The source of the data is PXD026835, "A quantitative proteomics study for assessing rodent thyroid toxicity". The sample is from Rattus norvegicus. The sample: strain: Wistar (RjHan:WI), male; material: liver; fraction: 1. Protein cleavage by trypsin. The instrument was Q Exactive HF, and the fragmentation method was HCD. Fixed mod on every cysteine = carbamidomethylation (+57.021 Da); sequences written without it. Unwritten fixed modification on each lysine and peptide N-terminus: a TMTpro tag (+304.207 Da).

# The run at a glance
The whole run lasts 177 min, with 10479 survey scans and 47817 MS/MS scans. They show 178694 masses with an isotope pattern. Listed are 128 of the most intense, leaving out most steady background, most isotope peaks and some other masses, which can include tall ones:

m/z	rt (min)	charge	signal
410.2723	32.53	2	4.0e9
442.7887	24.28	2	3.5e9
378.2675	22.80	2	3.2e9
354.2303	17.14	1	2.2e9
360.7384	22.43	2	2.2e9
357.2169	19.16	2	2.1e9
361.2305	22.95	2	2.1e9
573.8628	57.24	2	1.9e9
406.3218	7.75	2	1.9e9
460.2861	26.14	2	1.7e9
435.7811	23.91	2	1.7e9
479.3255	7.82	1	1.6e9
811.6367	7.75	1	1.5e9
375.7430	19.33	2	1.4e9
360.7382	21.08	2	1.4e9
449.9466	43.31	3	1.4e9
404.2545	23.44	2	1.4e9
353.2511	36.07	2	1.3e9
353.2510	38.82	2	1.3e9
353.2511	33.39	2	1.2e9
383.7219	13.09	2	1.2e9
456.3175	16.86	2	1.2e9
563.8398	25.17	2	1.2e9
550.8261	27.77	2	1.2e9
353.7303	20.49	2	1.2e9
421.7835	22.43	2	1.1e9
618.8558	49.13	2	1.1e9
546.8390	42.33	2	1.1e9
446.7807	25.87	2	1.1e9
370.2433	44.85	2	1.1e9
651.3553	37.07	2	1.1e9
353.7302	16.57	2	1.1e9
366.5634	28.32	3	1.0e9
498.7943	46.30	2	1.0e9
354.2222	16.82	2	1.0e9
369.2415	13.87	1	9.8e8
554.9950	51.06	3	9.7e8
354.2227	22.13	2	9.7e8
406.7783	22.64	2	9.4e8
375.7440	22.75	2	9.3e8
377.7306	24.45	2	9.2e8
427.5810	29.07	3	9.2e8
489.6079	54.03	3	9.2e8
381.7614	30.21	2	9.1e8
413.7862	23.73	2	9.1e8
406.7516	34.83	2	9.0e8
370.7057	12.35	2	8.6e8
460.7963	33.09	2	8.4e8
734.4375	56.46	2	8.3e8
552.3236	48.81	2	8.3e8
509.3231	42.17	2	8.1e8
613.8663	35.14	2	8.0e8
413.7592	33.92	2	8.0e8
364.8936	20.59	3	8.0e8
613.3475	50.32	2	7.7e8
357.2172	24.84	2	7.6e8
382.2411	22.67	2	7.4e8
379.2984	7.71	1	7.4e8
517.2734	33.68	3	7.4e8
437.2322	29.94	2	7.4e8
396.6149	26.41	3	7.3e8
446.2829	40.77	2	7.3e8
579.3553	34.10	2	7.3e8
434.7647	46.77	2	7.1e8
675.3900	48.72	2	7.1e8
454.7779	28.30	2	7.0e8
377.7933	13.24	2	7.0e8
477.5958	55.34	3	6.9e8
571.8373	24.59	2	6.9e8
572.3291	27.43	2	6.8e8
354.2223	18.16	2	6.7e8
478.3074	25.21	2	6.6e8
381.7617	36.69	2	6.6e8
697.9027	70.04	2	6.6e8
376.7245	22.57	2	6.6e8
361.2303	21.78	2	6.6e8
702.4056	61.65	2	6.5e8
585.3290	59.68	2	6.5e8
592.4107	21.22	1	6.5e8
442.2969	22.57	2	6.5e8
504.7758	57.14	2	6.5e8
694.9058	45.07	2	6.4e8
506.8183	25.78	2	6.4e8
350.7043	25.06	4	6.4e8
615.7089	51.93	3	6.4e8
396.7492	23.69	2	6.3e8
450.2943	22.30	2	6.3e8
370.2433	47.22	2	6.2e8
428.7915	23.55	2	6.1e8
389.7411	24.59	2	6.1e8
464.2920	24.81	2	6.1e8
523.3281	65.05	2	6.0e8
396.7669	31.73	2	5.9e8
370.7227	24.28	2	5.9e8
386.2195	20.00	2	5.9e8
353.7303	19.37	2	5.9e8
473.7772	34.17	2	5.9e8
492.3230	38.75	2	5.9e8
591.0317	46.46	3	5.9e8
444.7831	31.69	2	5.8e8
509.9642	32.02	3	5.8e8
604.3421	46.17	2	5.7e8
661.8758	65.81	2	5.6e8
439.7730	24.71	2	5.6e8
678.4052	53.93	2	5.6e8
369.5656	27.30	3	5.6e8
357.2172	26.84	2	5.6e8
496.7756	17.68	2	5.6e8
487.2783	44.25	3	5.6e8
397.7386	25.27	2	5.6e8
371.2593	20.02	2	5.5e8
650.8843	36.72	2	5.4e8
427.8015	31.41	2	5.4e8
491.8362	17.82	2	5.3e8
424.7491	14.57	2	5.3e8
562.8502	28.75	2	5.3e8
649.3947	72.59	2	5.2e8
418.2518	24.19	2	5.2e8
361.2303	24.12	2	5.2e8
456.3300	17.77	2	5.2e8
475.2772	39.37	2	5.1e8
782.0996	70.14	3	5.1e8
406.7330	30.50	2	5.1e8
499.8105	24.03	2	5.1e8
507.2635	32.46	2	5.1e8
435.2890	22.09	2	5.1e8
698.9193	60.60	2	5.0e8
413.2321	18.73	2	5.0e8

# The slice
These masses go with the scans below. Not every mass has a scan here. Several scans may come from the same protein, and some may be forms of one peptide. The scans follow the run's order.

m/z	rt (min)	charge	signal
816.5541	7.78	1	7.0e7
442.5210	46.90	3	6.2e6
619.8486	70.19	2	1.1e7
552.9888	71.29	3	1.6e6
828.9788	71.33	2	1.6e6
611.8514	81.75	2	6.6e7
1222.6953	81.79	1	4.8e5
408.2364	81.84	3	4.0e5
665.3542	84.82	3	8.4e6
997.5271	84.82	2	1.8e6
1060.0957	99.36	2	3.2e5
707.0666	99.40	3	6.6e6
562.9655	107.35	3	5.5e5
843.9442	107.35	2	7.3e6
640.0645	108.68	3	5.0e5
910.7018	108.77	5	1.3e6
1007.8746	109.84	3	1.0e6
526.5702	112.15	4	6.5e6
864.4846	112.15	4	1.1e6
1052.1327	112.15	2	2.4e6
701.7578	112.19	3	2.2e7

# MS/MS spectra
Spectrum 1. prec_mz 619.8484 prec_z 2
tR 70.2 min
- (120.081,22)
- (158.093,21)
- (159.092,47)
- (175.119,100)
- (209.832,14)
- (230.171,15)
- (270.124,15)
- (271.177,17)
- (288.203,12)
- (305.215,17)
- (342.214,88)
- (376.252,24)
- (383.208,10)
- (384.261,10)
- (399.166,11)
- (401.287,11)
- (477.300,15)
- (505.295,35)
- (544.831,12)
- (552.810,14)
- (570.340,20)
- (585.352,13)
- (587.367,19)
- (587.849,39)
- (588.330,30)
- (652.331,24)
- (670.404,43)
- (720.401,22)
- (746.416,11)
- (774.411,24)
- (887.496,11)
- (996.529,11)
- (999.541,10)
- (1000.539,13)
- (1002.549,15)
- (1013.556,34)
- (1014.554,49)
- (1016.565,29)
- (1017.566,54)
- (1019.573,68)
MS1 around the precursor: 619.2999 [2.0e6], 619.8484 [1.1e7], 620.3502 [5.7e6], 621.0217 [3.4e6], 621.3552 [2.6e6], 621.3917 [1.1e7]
Possible peptides:
- AEM[+15.9949]WLIR (99%)
Source protein: UDP-glucuronosyltransferase 2B17 (Ugt2b17, P08542) (or a close relative)
Fragment matches:
y1-NH3+: 158.093
immonium W: 159.092
y1+: 175.119
y2-NH3+: 271.177
y2+: 288.203
intact tag: 305.215
b1+: 376.252
y3-NH3+: 384.261
y3+: 401.287
a2+: 477.300
b2+: 505.295
y4-NH3+: 570.340
y4+: 587.367
precursor-CH4SO++: 587.849
b3-CH4SO+: 588.330
b3+: 652.331
y5-CH4SO+: 670.404
b4-CH4SO+: 774.411
b5-CH4SO+: 887.496

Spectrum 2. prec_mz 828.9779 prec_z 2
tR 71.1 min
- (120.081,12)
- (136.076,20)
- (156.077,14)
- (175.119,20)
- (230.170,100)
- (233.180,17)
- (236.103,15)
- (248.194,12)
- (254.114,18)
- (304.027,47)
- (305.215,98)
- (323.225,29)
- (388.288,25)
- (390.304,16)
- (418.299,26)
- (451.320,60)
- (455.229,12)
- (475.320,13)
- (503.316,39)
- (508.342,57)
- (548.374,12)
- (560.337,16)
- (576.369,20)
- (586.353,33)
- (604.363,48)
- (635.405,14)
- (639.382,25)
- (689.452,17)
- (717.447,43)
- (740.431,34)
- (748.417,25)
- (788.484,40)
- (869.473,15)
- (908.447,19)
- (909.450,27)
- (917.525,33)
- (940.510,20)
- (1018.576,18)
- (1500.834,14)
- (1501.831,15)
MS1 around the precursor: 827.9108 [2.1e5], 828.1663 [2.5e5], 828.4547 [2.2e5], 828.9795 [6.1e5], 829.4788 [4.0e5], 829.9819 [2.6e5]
Possible peptides:
- PTTLAETMGK (99%)
Source protein: UDP-glucuronosyltransferase 2B17 (Ugt2b17, P08542) (or a close relative)
Fragment matches:
intact tag: 305.215
y1+: 451.320
a2+: 475.320
b2+: 503.316
y2+: 508.342
a3+: 576.369
b3-H2O+: 586.353
b3+: 604.363
y3+: 639.382
a4+: 689.452
b4+: 717.447
y4+: 740.431
b5+: 788.484
y5+: 869.473
b6+: 917.525
y6+: 940.510
b7+: 1018.576

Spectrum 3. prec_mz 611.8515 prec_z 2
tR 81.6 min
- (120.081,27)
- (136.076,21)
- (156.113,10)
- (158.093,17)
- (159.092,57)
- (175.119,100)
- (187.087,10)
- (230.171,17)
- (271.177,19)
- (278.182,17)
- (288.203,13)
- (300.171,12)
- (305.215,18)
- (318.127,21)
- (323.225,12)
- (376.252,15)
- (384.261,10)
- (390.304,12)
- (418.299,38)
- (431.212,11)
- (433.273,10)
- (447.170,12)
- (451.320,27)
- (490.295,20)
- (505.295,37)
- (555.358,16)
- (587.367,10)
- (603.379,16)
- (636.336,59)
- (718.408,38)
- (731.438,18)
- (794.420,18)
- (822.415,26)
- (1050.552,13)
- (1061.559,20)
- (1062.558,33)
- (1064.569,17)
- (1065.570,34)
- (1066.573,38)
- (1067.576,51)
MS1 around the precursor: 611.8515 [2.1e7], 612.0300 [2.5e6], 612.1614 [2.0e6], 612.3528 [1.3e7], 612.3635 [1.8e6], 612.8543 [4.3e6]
Relative to scan 1, the neutral mass is about 15.99 Da lighter. The peaks in common include that scan's b1+, b2+, y1+, y2+ and y4+. Moved by the same mass: scan 1's b3+ to 636.336.
Possible peptides:
- AEMWLIR (99%)
Source protein: UDP-glucuronosyltransferase 2B17 (Ugt2b17, P08542) (or a close relative)
Fragment matches:
y1-NH3+: 158.093
immonium W: 159.092
y1+: 175.119
y2-NH3+: 271.177
y2+: 288.203
int WL: 300.171
intact tag: 305.215
int MW: 318.127
b1+: 376.252
y3-NH3+: 384.261
int MWL: 431.212
int EMW: 447.170
b2+: 505.295
y4+: 587.367
b3+: 636.336
y5+: 718.408
a4+: 794.420
b4+: 822.415

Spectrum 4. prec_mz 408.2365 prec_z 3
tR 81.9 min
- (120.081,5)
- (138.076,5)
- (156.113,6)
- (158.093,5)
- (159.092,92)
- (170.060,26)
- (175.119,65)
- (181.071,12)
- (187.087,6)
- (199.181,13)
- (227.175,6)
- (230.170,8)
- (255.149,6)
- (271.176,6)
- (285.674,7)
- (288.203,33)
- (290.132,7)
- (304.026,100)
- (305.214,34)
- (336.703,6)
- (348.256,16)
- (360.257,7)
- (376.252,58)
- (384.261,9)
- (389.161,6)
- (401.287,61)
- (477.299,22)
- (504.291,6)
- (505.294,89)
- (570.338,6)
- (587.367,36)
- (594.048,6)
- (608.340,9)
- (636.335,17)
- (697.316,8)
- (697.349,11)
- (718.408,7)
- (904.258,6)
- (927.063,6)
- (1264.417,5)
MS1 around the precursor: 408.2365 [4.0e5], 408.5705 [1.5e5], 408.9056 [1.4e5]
The same neutral mass as scan 3, at another charge and at about the same time. Shared peaks include that scan's b1+, b2+, b3+, y1+, y2+, y4+ and y5+.
Possible peptides:
- AEMWLIR (99%)
Source protein: UDP-glucuronosyltransferase 2B17 (Ugt2b17, P08542) (or a close relative)
Fragment matches:
y1-NH3+: 158.093
immonium W: 159.092
y1+: 175.119
int LI-CO: 199.181
int LI: 227.175
y2-NH3+: 271.176
y4-NH3++: 285.674
y2+: 288.203
intact tag: 305.214
a1+: 348.256
b1+: 376.252
y3-NH3+: 384.261
y3+: 401.287
a2+: 477.299
b2+: 505.294
y4-NH3+: 570.338
y4+: 587.367
a3+: 608.340
b3+: 636.335
y5+: 718.408

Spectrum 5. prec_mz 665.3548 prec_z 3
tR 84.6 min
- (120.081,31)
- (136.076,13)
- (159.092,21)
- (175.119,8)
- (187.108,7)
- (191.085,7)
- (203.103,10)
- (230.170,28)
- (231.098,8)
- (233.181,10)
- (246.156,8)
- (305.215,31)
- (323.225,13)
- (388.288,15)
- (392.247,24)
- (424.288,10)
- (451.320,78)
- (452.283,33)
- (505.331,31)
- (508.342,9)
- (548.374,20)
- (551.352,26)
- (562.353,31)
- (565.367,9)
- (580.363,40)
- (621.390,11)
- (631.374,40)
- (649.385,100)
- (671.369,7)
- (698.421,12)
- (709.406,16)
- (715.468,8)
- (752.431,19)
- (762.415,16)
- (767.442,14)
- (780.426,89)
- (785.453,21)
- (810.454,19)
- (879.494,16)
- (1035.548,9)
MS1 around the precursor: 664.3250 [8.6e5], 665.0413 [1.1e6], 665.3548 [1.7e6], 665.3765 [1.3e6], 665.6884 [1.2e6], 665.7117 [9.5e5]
Possible peptides:
- SLGSMVSSMTEEK (99%)
Source protein: UDP-glucuronosyltransferase 2B17 (Ugt2b17, P08542) (or a close relative)
Fragment matches:
int VS: 187.108
int TE-CO: 203.103
int TE: 231.098
intact tag: 305.215
b1+: 392.247
y1+: 451.320
b2+: 505.331
b3+: 562.353
y2+: 580.363
a4+: 621.390
b4-H2O+: 631.374
b4+: 649.385
y3+: 709.406
a5+: 752.431
b5-H2O+: 762.415
b5+: 780.426
y4+: 810.454
b6+: 879.494
b8-H2O+: 1035.548

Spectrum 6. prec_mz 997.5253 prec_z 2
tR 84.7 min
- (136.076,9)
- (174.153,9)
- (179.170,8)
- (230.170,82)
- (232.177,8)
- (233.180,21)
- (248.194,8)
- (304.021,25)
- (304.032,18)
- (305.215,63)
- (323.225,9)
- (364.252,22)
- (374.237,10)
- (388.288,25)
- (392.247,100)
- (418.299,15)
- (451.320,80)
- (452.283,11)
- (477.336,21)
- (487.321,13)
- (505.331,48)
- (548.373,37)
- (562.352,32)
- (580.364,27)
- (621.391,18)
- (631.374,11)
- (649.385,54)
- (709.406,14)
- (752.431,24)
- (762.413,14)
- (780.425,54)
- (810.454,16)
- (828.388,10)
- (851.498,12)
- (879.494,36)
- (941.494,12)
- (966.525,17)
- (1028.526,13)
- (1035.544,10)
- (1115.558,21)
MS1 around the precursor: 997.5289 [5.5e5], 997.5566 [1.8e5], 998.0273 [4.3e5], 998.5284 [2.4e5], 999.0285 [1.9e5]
The same neutral mass as scan 5, at another charge and at about the same time. Recurring here: scan 5's b3+, b4+, b5+, b6+, y1+, y2+, y3+ and y4+.
Possible peptides:
- SLGSMVSSMTEEK (99%)
Source protein: UDP-glucuronosyltransferase 2B17 (Ugt2b17, P08542) (or a close relative)
Fragment matches:
intact tag: 305.215
a1+: 364.252
b1+: 392.247
y1+: 451.320
a2+: 477.336
b2-H2O+: 487.321
b2+: 505.331
b3+: 562.352
y2+: 580.364
a4+: 621.391
b4-H2O+: 631.374
b4+: 649.385
y3+: 709.406
a5+: 752.431
b5-H2O+: 762.413
b5+: 780.425
y4+: 810.454
a6+: 851.498
b6+: 879.494
y5+: 941.494
b7+: 966.525
y6+: 1028.526
b8-H2O+: 1035.544
y7+: 1115.558

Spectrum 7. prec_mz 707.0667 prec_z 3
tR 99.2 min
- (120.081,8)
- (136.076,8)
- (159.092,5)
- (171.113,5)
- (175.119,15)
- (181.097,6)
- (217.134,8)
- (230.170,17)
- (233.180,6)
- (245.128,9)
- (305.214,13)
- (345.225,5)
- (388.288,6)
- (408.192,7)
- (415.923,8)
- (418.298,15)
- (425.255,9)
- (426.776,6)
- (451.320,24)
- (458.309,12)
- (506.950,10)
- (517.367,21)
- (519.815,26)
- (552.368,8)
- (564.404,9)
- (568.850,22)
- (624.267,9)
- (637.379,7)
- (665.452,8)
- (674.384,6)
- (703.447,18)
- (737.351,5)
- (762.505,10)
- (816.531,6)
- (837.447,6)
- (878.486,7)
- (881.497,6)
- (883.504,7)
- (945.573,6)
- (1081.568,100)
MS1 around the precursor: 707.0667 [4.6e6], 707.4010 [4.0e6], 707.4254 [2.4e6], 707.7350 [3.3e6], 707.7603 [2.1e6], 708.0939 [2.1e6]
Possible peptides:
- KWDPFYSEILGR (99%)
Source protein: UDP-glucuronosyltransferase 2B17 (Ugt2b17, P08542)
Fragment matches:
immonium F: 120.081
immonium Y: 136.076
immonium W: 159.092
y1+: 175.119
intact tag: 305.214
y3+: 345.225
int PFY: 408.192
y4+: 458.309
b3++: 519.815
int PFYSE: 624.267
y6+: 674.384
int PFYSEI: 737.351
y7+: 837.447
y9+: 1081.568

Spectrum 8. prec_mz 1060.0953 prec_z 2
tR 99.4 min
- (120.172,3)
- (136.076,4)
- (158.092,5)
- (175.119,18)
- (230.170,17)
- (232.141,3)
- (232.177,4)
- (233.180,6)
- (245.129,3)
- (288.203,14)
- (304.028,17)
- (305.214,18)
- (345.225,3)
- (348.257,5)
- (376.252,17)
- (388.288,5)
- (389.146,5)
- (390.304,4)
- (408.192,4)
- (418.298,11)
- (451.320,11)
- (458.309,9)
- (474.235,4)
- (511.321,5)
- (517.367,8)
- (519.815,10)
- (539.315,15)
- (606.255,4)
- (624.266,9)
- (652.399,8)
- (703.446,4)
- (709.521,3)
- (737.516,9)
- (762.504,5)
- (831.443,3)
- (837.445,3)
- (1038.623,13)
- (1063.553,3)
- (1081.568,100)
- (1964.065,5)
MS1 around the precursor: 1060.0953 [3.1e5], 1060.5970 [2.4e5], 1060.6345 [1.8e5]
Same neutral mass as scan 7, in a different charge state and at about the same time. Shared peaks include scan 7's y1+, y3+, y4+, y7+ and y9+.
Possible peptides:
- KWDPFYSEILGR (99%)
Source protein: UDP-glucuronosyltransferase 2B17 (Ugt2b17, P08542)
Fragment matches:
immonium Y: 136.076
y1-NH3+: 158.092
y1+: 175.119
y2+: 232.141
int PF: 245.129
intact tag: 305.214
y3+: 345.225
int PFY: 408.192
y4+: 458.309
int PFYSE: 624.266
a1+: 709.521
b1+: 737.516
b8++: 831.443
y7+: 837.445
b3+: 1038.623
y9-H2O+: 1063.553
y9+: 1081.568

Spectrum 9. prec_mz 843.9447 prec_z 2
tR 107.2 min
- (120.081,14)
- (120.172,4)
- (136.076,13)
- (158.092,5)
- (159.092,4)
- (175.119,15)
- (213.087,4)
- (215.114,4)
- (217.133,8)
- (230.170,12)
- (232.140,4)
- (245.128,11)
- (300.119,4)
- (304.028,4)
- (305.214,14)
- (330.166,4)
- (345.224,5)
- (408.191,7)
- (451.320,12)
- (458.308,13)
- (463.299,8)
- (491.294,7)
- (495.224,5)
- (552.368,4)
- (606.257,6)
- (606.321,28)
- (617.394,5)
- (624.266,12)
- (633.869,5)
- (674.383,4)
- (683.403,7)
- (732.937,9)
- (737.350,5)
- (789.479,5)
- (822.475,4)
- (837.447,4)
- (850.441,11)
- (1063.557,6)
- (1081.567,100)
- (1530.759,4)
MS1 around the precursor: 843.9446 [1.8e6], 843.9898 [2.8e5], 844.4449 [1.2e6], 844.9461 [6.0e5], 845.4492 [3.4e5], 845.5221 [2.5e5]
Against scan 8, the neutral mass is about 432.30 Da lighter. Recurring here: scan 8's y1+, y2+, y3+, y4+, y7+ and y9+. Shifted by that mass: scan 8's b3+ to 606.321 (b2+ here).
Possible peptides:
- WDPFYSEILGR (99%)
Source protein: UDP-glucuronosyltransferase 2B17 (Ugt2b17, P08542)
Fragment matches:
immonium F: 120.081
immonium Y: 136.076
y1-NH3+: 158.092
immonium W: 159.092
y1+: 175.119
int DP: 213.087
y2-NH3+: 215.114
int PF-CO: 217.133
y2+: 232.140
int PF: 245.128
intact tag: 305.214
int SEI: 330.166
y3+: 345.224
int PFY: 408.191
y4+: 458.308
a1+: 463.299
b1+: 491.294
int PFYS: 495.224
b2+: 606.321
int PFYSE: 624.266
y6+: 674.383
int PFYSEI: 737.350
y7+: 837.447
b4+: 850.441
y9-H2O+: 1063.557
y9+: 1081.567

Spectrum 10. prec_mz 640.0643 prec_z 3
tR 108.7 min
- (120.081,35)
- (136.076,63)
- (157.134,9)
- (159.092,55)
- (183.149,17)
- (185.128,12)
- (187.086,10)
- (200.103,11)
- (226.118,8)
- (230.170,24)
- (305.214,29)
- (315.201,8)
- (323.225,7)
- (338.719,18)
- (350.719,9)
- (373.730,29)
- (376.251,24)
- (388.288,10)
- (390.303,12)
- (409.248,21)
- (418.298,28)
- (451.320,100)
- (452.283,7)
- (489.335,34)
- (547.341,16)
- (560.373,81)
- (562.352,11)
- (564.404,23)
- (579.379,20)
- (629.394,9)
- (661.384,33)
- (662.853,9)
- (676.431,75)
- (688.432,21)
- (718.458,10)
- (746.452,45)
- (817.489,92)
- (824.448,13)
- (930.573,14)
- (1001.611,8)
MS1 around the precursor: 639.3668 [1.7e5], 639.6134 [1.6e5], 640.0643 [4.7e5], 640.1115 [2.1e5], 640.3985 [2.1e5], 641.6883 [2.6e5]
Possible peptides:
- AIAWALAQIPQK (99%)
Source protein: UDP-glucuronosyltransferase 2B17 (Ugt2b17, P08542) (or a close relative)
Fragment matches:
int IA-CO: 157.134
immonium W: 159.092
int IA: 185.128
int AQ: 200.103
int PQ: 226.118
intact tag: 305.214
y3++: 338.719
b1+: 376.251
y1+: 451.320
b2+: 489.335
b3+: 560.373
y2-NH3+: 562.352
y2+: 579.379
y3+: 676.431
a4+: 718.458
b4+: 746.452
b5+: 817.489
b6+: 930.573
b7+: 1001.611

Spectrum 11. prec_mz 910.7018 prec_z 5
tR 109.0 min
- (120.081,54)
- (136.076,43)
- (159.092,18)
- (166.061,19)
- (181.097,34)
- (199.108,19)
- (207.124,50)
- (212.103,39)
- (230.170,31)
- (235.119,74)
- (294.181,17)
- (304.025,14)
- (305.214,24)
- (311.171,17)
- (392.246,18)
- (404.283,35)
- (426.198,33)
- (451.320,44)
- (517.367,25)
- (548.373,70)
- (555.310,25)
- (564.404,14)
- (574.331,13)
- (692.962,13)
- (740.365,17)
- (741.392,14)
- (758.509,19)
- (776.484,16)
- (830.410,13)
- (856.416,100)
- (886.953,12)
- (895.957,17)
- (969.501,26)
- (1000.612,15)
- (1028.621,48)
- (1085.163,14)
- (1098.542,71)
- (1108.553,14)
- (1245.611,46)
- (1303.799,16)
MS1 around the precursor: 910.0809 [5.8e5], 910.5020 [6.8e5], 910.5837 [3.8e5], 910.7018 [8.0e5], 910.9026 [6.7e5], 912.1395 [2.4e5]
Possible peptides:
- SYWDLEFPHPTLPNVDYIGGLQCRPPKPLPK with an M+2 precursor (99%)
Source protein: UDP-glucuronosyltransferase 2B17 (Ugt2b17, P08542)
Fragment matches:
immonium F: 120.081
immonium Y: 136.076
immonium W: 159.092
int PT-H2O: 181.097
int PT: 199.108
int PH-CO: 207.124
int PN: 212.103
int PH: 235.119
intact tag: 305.214
int PNV: 311.171
b1+: 392.246
int PNVD: 426.198
y1+: 451.320
y2+: 548.373
b2+: 555.310
y7++: 692.962
b9++: 740.365
b3+: 741.392
y4+: 758.509
b11-H2O++: 830.410
b4+: 856.416
b12-H2O++: 886.953
b12++: 895.957
b5+: 969.501
y13++: 1028.621
y14++: 1085.163
b6+: 1098.542
b16++: 1108.553
b7+: 1245.611

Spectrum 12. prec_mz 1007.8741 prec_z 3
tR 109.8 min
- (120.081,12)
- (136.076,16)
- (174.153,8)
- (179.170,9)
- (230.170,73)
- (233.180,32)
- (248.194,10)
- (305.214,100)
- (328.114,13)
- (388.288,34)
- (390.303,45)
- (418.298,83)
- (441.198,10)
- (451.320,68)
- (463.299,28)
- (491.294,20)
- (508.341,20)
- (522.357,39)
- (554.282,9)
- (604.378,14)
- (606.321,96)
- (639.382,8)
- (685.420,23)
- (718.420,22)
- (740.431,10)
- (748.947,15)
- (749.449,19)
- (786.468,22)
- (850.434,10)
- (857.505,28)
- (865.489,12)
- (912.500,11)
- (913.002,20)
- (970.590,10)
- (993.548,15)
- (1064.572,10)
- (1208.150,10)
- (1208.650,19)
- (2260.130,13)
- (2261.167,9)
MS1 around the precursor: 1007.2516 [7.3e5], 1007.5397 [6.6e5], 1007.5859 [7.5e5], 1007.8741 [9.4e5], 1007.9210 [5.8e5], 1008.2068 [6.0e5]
Possible peptides:
- WDPFYSEILGRPTTLAETMGK with an M+1 precursor (90%)
Source protein: UDP-glucuronosyltransferase 2B17 (Ugt2b17, P08542)
Fragment matches:
immonium F: 120.081
immonium Y: 136.076
intact tag: 305.214
y1+: 451.320
a1+: 463.299
b1+: 491.294
y2+: 508.341
b2+: 606.321
y3+: 639.382
y4+: 740.431
b4+: 850.434
y19++: 1208.150
y19++ M+1: 1208.650

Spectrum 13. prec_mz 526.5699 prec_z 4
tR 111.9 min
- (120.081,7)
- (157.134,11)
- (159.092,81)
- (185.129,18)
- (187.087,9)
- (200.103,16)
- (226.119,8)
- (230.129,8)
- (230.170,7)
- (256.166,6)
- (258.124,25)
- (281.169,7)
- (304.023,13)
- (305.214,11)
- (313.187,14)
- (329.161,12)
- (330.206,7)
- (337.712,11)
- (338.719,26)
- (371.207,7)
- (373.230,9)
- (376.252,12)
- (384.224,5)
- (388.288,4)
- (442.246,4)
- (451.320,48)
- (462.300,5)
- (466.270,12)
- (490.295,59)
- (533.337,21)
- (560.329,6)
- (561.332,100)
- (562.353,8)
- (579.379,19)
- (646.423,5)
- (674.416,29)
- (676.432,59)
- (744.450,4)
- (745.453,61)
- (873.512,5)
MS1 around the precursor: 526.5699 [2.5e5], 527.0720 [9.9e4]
Against scan 10, the neutral mass is about 185.08 Da heavier. Recurring here: that scan's b1+, y1+, y2+, y3+ and y3++. Shifted by that mass: scan 10's b2+ to 674.416 (b4+ here), b3+ to 745.453 (b5+ here).
Possible peptides:
- ANAIAWALAQIPQK (99%)
Source protein: UDP-glucuronosyltransferase 2B17 (Ugt2b17, P08542) (or a close relative)
Fragment matches:
int AI-CO: 157.134
immonium W: 159.092
int AI: 185.129
int AQ: 200.103
int PQ: 226.119
int AW-CO: 230.129
int AIA: 256.166
int AW: 258.124
intact tag: 305.214
int LAQ: 313.187
int AWA: 329.161
y3-NH3++: 330.206
y3++: 338.719
int IAW: 371.207
b1+: 376.252
int ALAQ: 384.224
int AIAW: 442.246
y1+: 451.320
a2+: 462.300
b2+: 490.295
a3+: 533.337
b3+: 561.332
y2-NH3+: 562.353
y2+: 579.379
a4+: 646.423
b4+: 674.416
y3+: 676.432
b5+: 745.453

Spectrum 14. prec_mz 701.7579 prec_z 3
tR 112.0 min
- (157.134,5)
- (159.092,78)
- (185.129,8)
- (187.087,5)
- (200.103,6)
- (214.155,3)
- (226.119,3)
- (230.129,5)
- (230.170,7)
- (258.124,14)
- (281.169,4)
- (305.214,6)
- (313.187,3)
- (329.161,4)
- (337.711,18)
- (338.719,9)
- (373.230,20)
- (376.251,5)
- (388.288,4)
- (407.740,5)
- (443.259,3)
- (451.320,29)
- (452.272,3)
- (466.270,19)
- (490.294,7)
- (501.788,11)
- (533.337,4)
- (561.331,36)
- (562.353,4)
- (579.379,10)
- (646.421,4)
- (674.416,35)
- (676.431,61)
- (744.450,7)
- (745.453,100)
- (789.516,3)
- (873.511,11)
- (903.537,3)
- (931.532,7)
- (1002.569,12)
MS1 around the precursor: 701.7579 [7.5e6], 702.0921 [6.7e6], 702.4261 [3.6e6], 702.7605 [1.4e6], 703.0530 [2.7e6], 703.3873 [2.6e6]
The same neutral mass as scan 13, at another charge and at about the same time. Recurring here: scan 13's b2+, b3+, b4+, b5+, y1+, y2+, y3+ and y3++.
Possible peptides:
- ANAIAWALAQIPQK (99%)
Source protein: UDP-glucuronosyltransferase 2B17 (Ugt2b17, P08542) (or a close relative)
Fragment matches:
int AI-CO: 157.134
immonium W: 159.092
int AI: 185.129
int AQ: 200.103
int PQ: 226.119
int AW-CO: 230.129
int AW: 258.124
intact tag: 305.214
int LAQ: 313.187
int AWA: 329.161
y3++: 338.719
b1+: 376.251
y1+: 451.320
b2+: 490.294
a3+: 533.337
b3+: 561.331
y2-NH3+: 562.353
y2+: 579.379
a4+: 646.421
b4+: 674.416
y3+: 676.431
b5+: 745.453
y4+: 789.516
a6+: 903.537
b6+: 931.532
b7+: 1002.569

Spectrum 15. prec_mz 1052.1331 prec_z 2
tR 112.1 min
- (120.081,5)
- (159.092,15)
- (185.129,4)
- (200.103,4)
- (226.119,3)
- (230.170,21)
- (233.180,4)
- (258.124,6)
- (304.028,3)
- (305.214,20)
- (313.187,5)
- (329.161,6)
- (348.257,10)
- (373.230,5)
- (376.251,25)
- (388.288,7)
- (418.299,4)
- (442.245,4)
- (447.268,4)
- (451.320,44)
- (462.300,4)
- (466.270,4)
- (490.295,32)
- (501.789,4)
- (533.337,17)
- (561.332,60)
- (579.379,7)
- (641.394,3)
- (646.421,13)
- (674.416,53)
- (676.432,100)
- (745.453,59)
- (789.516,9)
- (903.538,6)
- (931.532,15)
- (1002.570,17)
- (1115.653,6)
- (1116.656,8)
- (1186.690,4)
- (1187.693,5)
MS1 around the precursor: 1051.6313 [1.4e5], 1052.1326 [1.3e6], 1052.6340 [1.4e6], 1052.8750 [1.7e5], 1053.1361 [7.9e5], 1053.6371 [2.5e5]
The same neutral mass as scan 14, at another charge and at about the same time. Recurring here: scan 14's b4+, b5+, b6+, b7+, y1+, y2+, y3+ and y4+.
Possible peptides:
- ANAIAWALAQIPQK (99%)
Source protein: UDP-glucuronosyltransferase 2B17 (Ugt2b17, P08542) (or a close relative)
Fragment matches:
immonium W: 159.092
int AI: 185.129
int AQ: 200.103
int PQ: 226.119
int AW: 258.124
intact tag: 305.214
int LAQ: 313.187
int AWA: 329.161
a1+: 348.257
b1+: 376.251
int AIAW: 442.245
y1+: 451.320
a2+: 462.300
b2+: 490.295
a3+: 533.337
b3+: 561.332
y2+: 579.379
a4+: 646.421
b4+: 674.416
y3+: 676.432
b5+: 745.453
y4+: 789.516
a6+: 903.538
b6+: 931.532
b7+: 1002.570
b8+: 1115.653
b9+: 1186.690
b9+ M+1: 1187.693

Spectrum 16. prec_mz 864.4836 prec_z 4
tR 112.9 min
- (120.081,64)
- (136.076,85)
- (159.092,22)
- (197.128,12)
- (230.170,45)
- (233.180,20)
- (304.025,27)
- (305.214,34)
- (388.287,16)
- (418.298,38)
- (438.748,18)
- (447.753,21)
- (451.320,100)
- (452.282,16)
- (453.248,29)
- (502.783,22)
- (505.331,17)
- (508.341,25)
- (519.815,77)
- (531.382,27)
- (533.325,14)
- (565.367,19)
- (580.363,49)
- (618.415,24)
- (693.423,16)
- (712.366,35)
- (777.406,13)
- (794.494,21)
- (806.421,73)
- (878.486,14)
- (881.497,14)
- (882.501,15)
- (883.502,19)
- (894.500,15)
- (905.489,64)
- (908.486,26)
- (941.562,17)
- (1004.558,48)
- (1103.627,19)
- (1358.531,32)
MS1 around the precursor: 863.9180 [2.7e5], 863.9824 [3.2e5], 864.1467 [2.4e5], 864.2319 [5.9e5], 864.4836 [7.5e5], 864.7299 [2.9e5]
Possible peptides:
- KWDPFYSEILGRPTTLAETMGK with an M+2 precursor (55%)
- anything else (45%)
Source protein: UDP-glucuronosyltransferase 2B17 (Ugt2b17, P08542), if the peptide is right
Fragment matches:
immonium F: 120.081
immonium Y: 136.076
immonium W: 159.092
intact tag: 305.214
y1+: 451.320
y2+: 508.341
b3++: 519.815
y16++: 1004.558

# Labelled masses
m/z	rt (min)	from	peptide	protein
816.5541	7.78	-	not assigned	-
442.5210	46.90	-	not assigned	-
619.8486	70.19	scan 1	AEM[+15.9949]WLIR	Ugt2b17 (or a close relative)
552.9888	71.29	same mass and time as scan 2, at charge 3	PTTLAETMGK	Ugt2b17 (or a close relative)
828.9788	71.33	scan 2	PTTLAETMGK	Ugt2b17 (or a close relative)
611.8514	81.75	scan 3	AEMWLIR	Ugt2b17 (or a close relative)
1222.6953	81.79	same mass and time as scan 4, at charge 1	AEMWLIR	Ugt2b17 (or a close relative)
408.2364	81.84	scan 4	AEMWLIR	Ugt2b17 (or a close relative)
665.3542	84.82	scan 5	SLGSMVSSMTEEK	Ugt2b17 (or a close relative)
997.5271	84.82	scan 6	SLGSMVSSMTEEK	Ugt2b17 (or a close relative)
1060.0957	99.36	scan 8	KWDPFYSEILGR	Ugt2b17
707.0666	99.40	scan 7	KWDPFYSEILGR	Ugt2b17
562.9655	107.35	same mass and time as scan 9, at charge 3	WDPFYSEILGR	Ugt2b17
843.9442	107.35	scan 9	WDPFYSEILGR	Ugt2b17
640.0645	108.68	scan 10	AIAWALAQIPQK	Ugt2b17 (or a close relative)
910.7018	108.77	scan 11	SYWDLEFPHPTLPNVDYIGGLQCRPPKPLPK with an M+2 precursor	Ugt2b17
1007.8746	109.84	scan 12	WDPFYSEILGRPTTLAETMGK with an M+1 precursor	Ugt2b17
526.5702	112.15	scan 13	ANAIAWALAQIPQK	Ugt2b17 (or a close relative)
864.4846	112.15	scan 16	KWDPFYSEILGRPTTLAETMGK with an M+2 precursor (uncertain)	Ugt2b17, if the peptide is right
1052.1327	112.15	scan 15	ANAIAWALAQIPQK	Ugt2b17 (or a close relative)
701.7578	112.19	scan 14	ANAIAWALAQIPQK	Ugt2b17 (or a close relative)

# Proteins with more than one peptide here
- Scans 1, 2, 3, 4, 5, 6, 7, 8, 9, 10, 11, 12, 13, 14 and 15: 9 peptides of UDP-glucuronosyltransferase 2B17 (Ugt2b17, P08542). These scans cover residues 232-291 and 309-335 of its 530 residues. 5 of the peptides could also come from a close relative. Scan 16 may belong here too.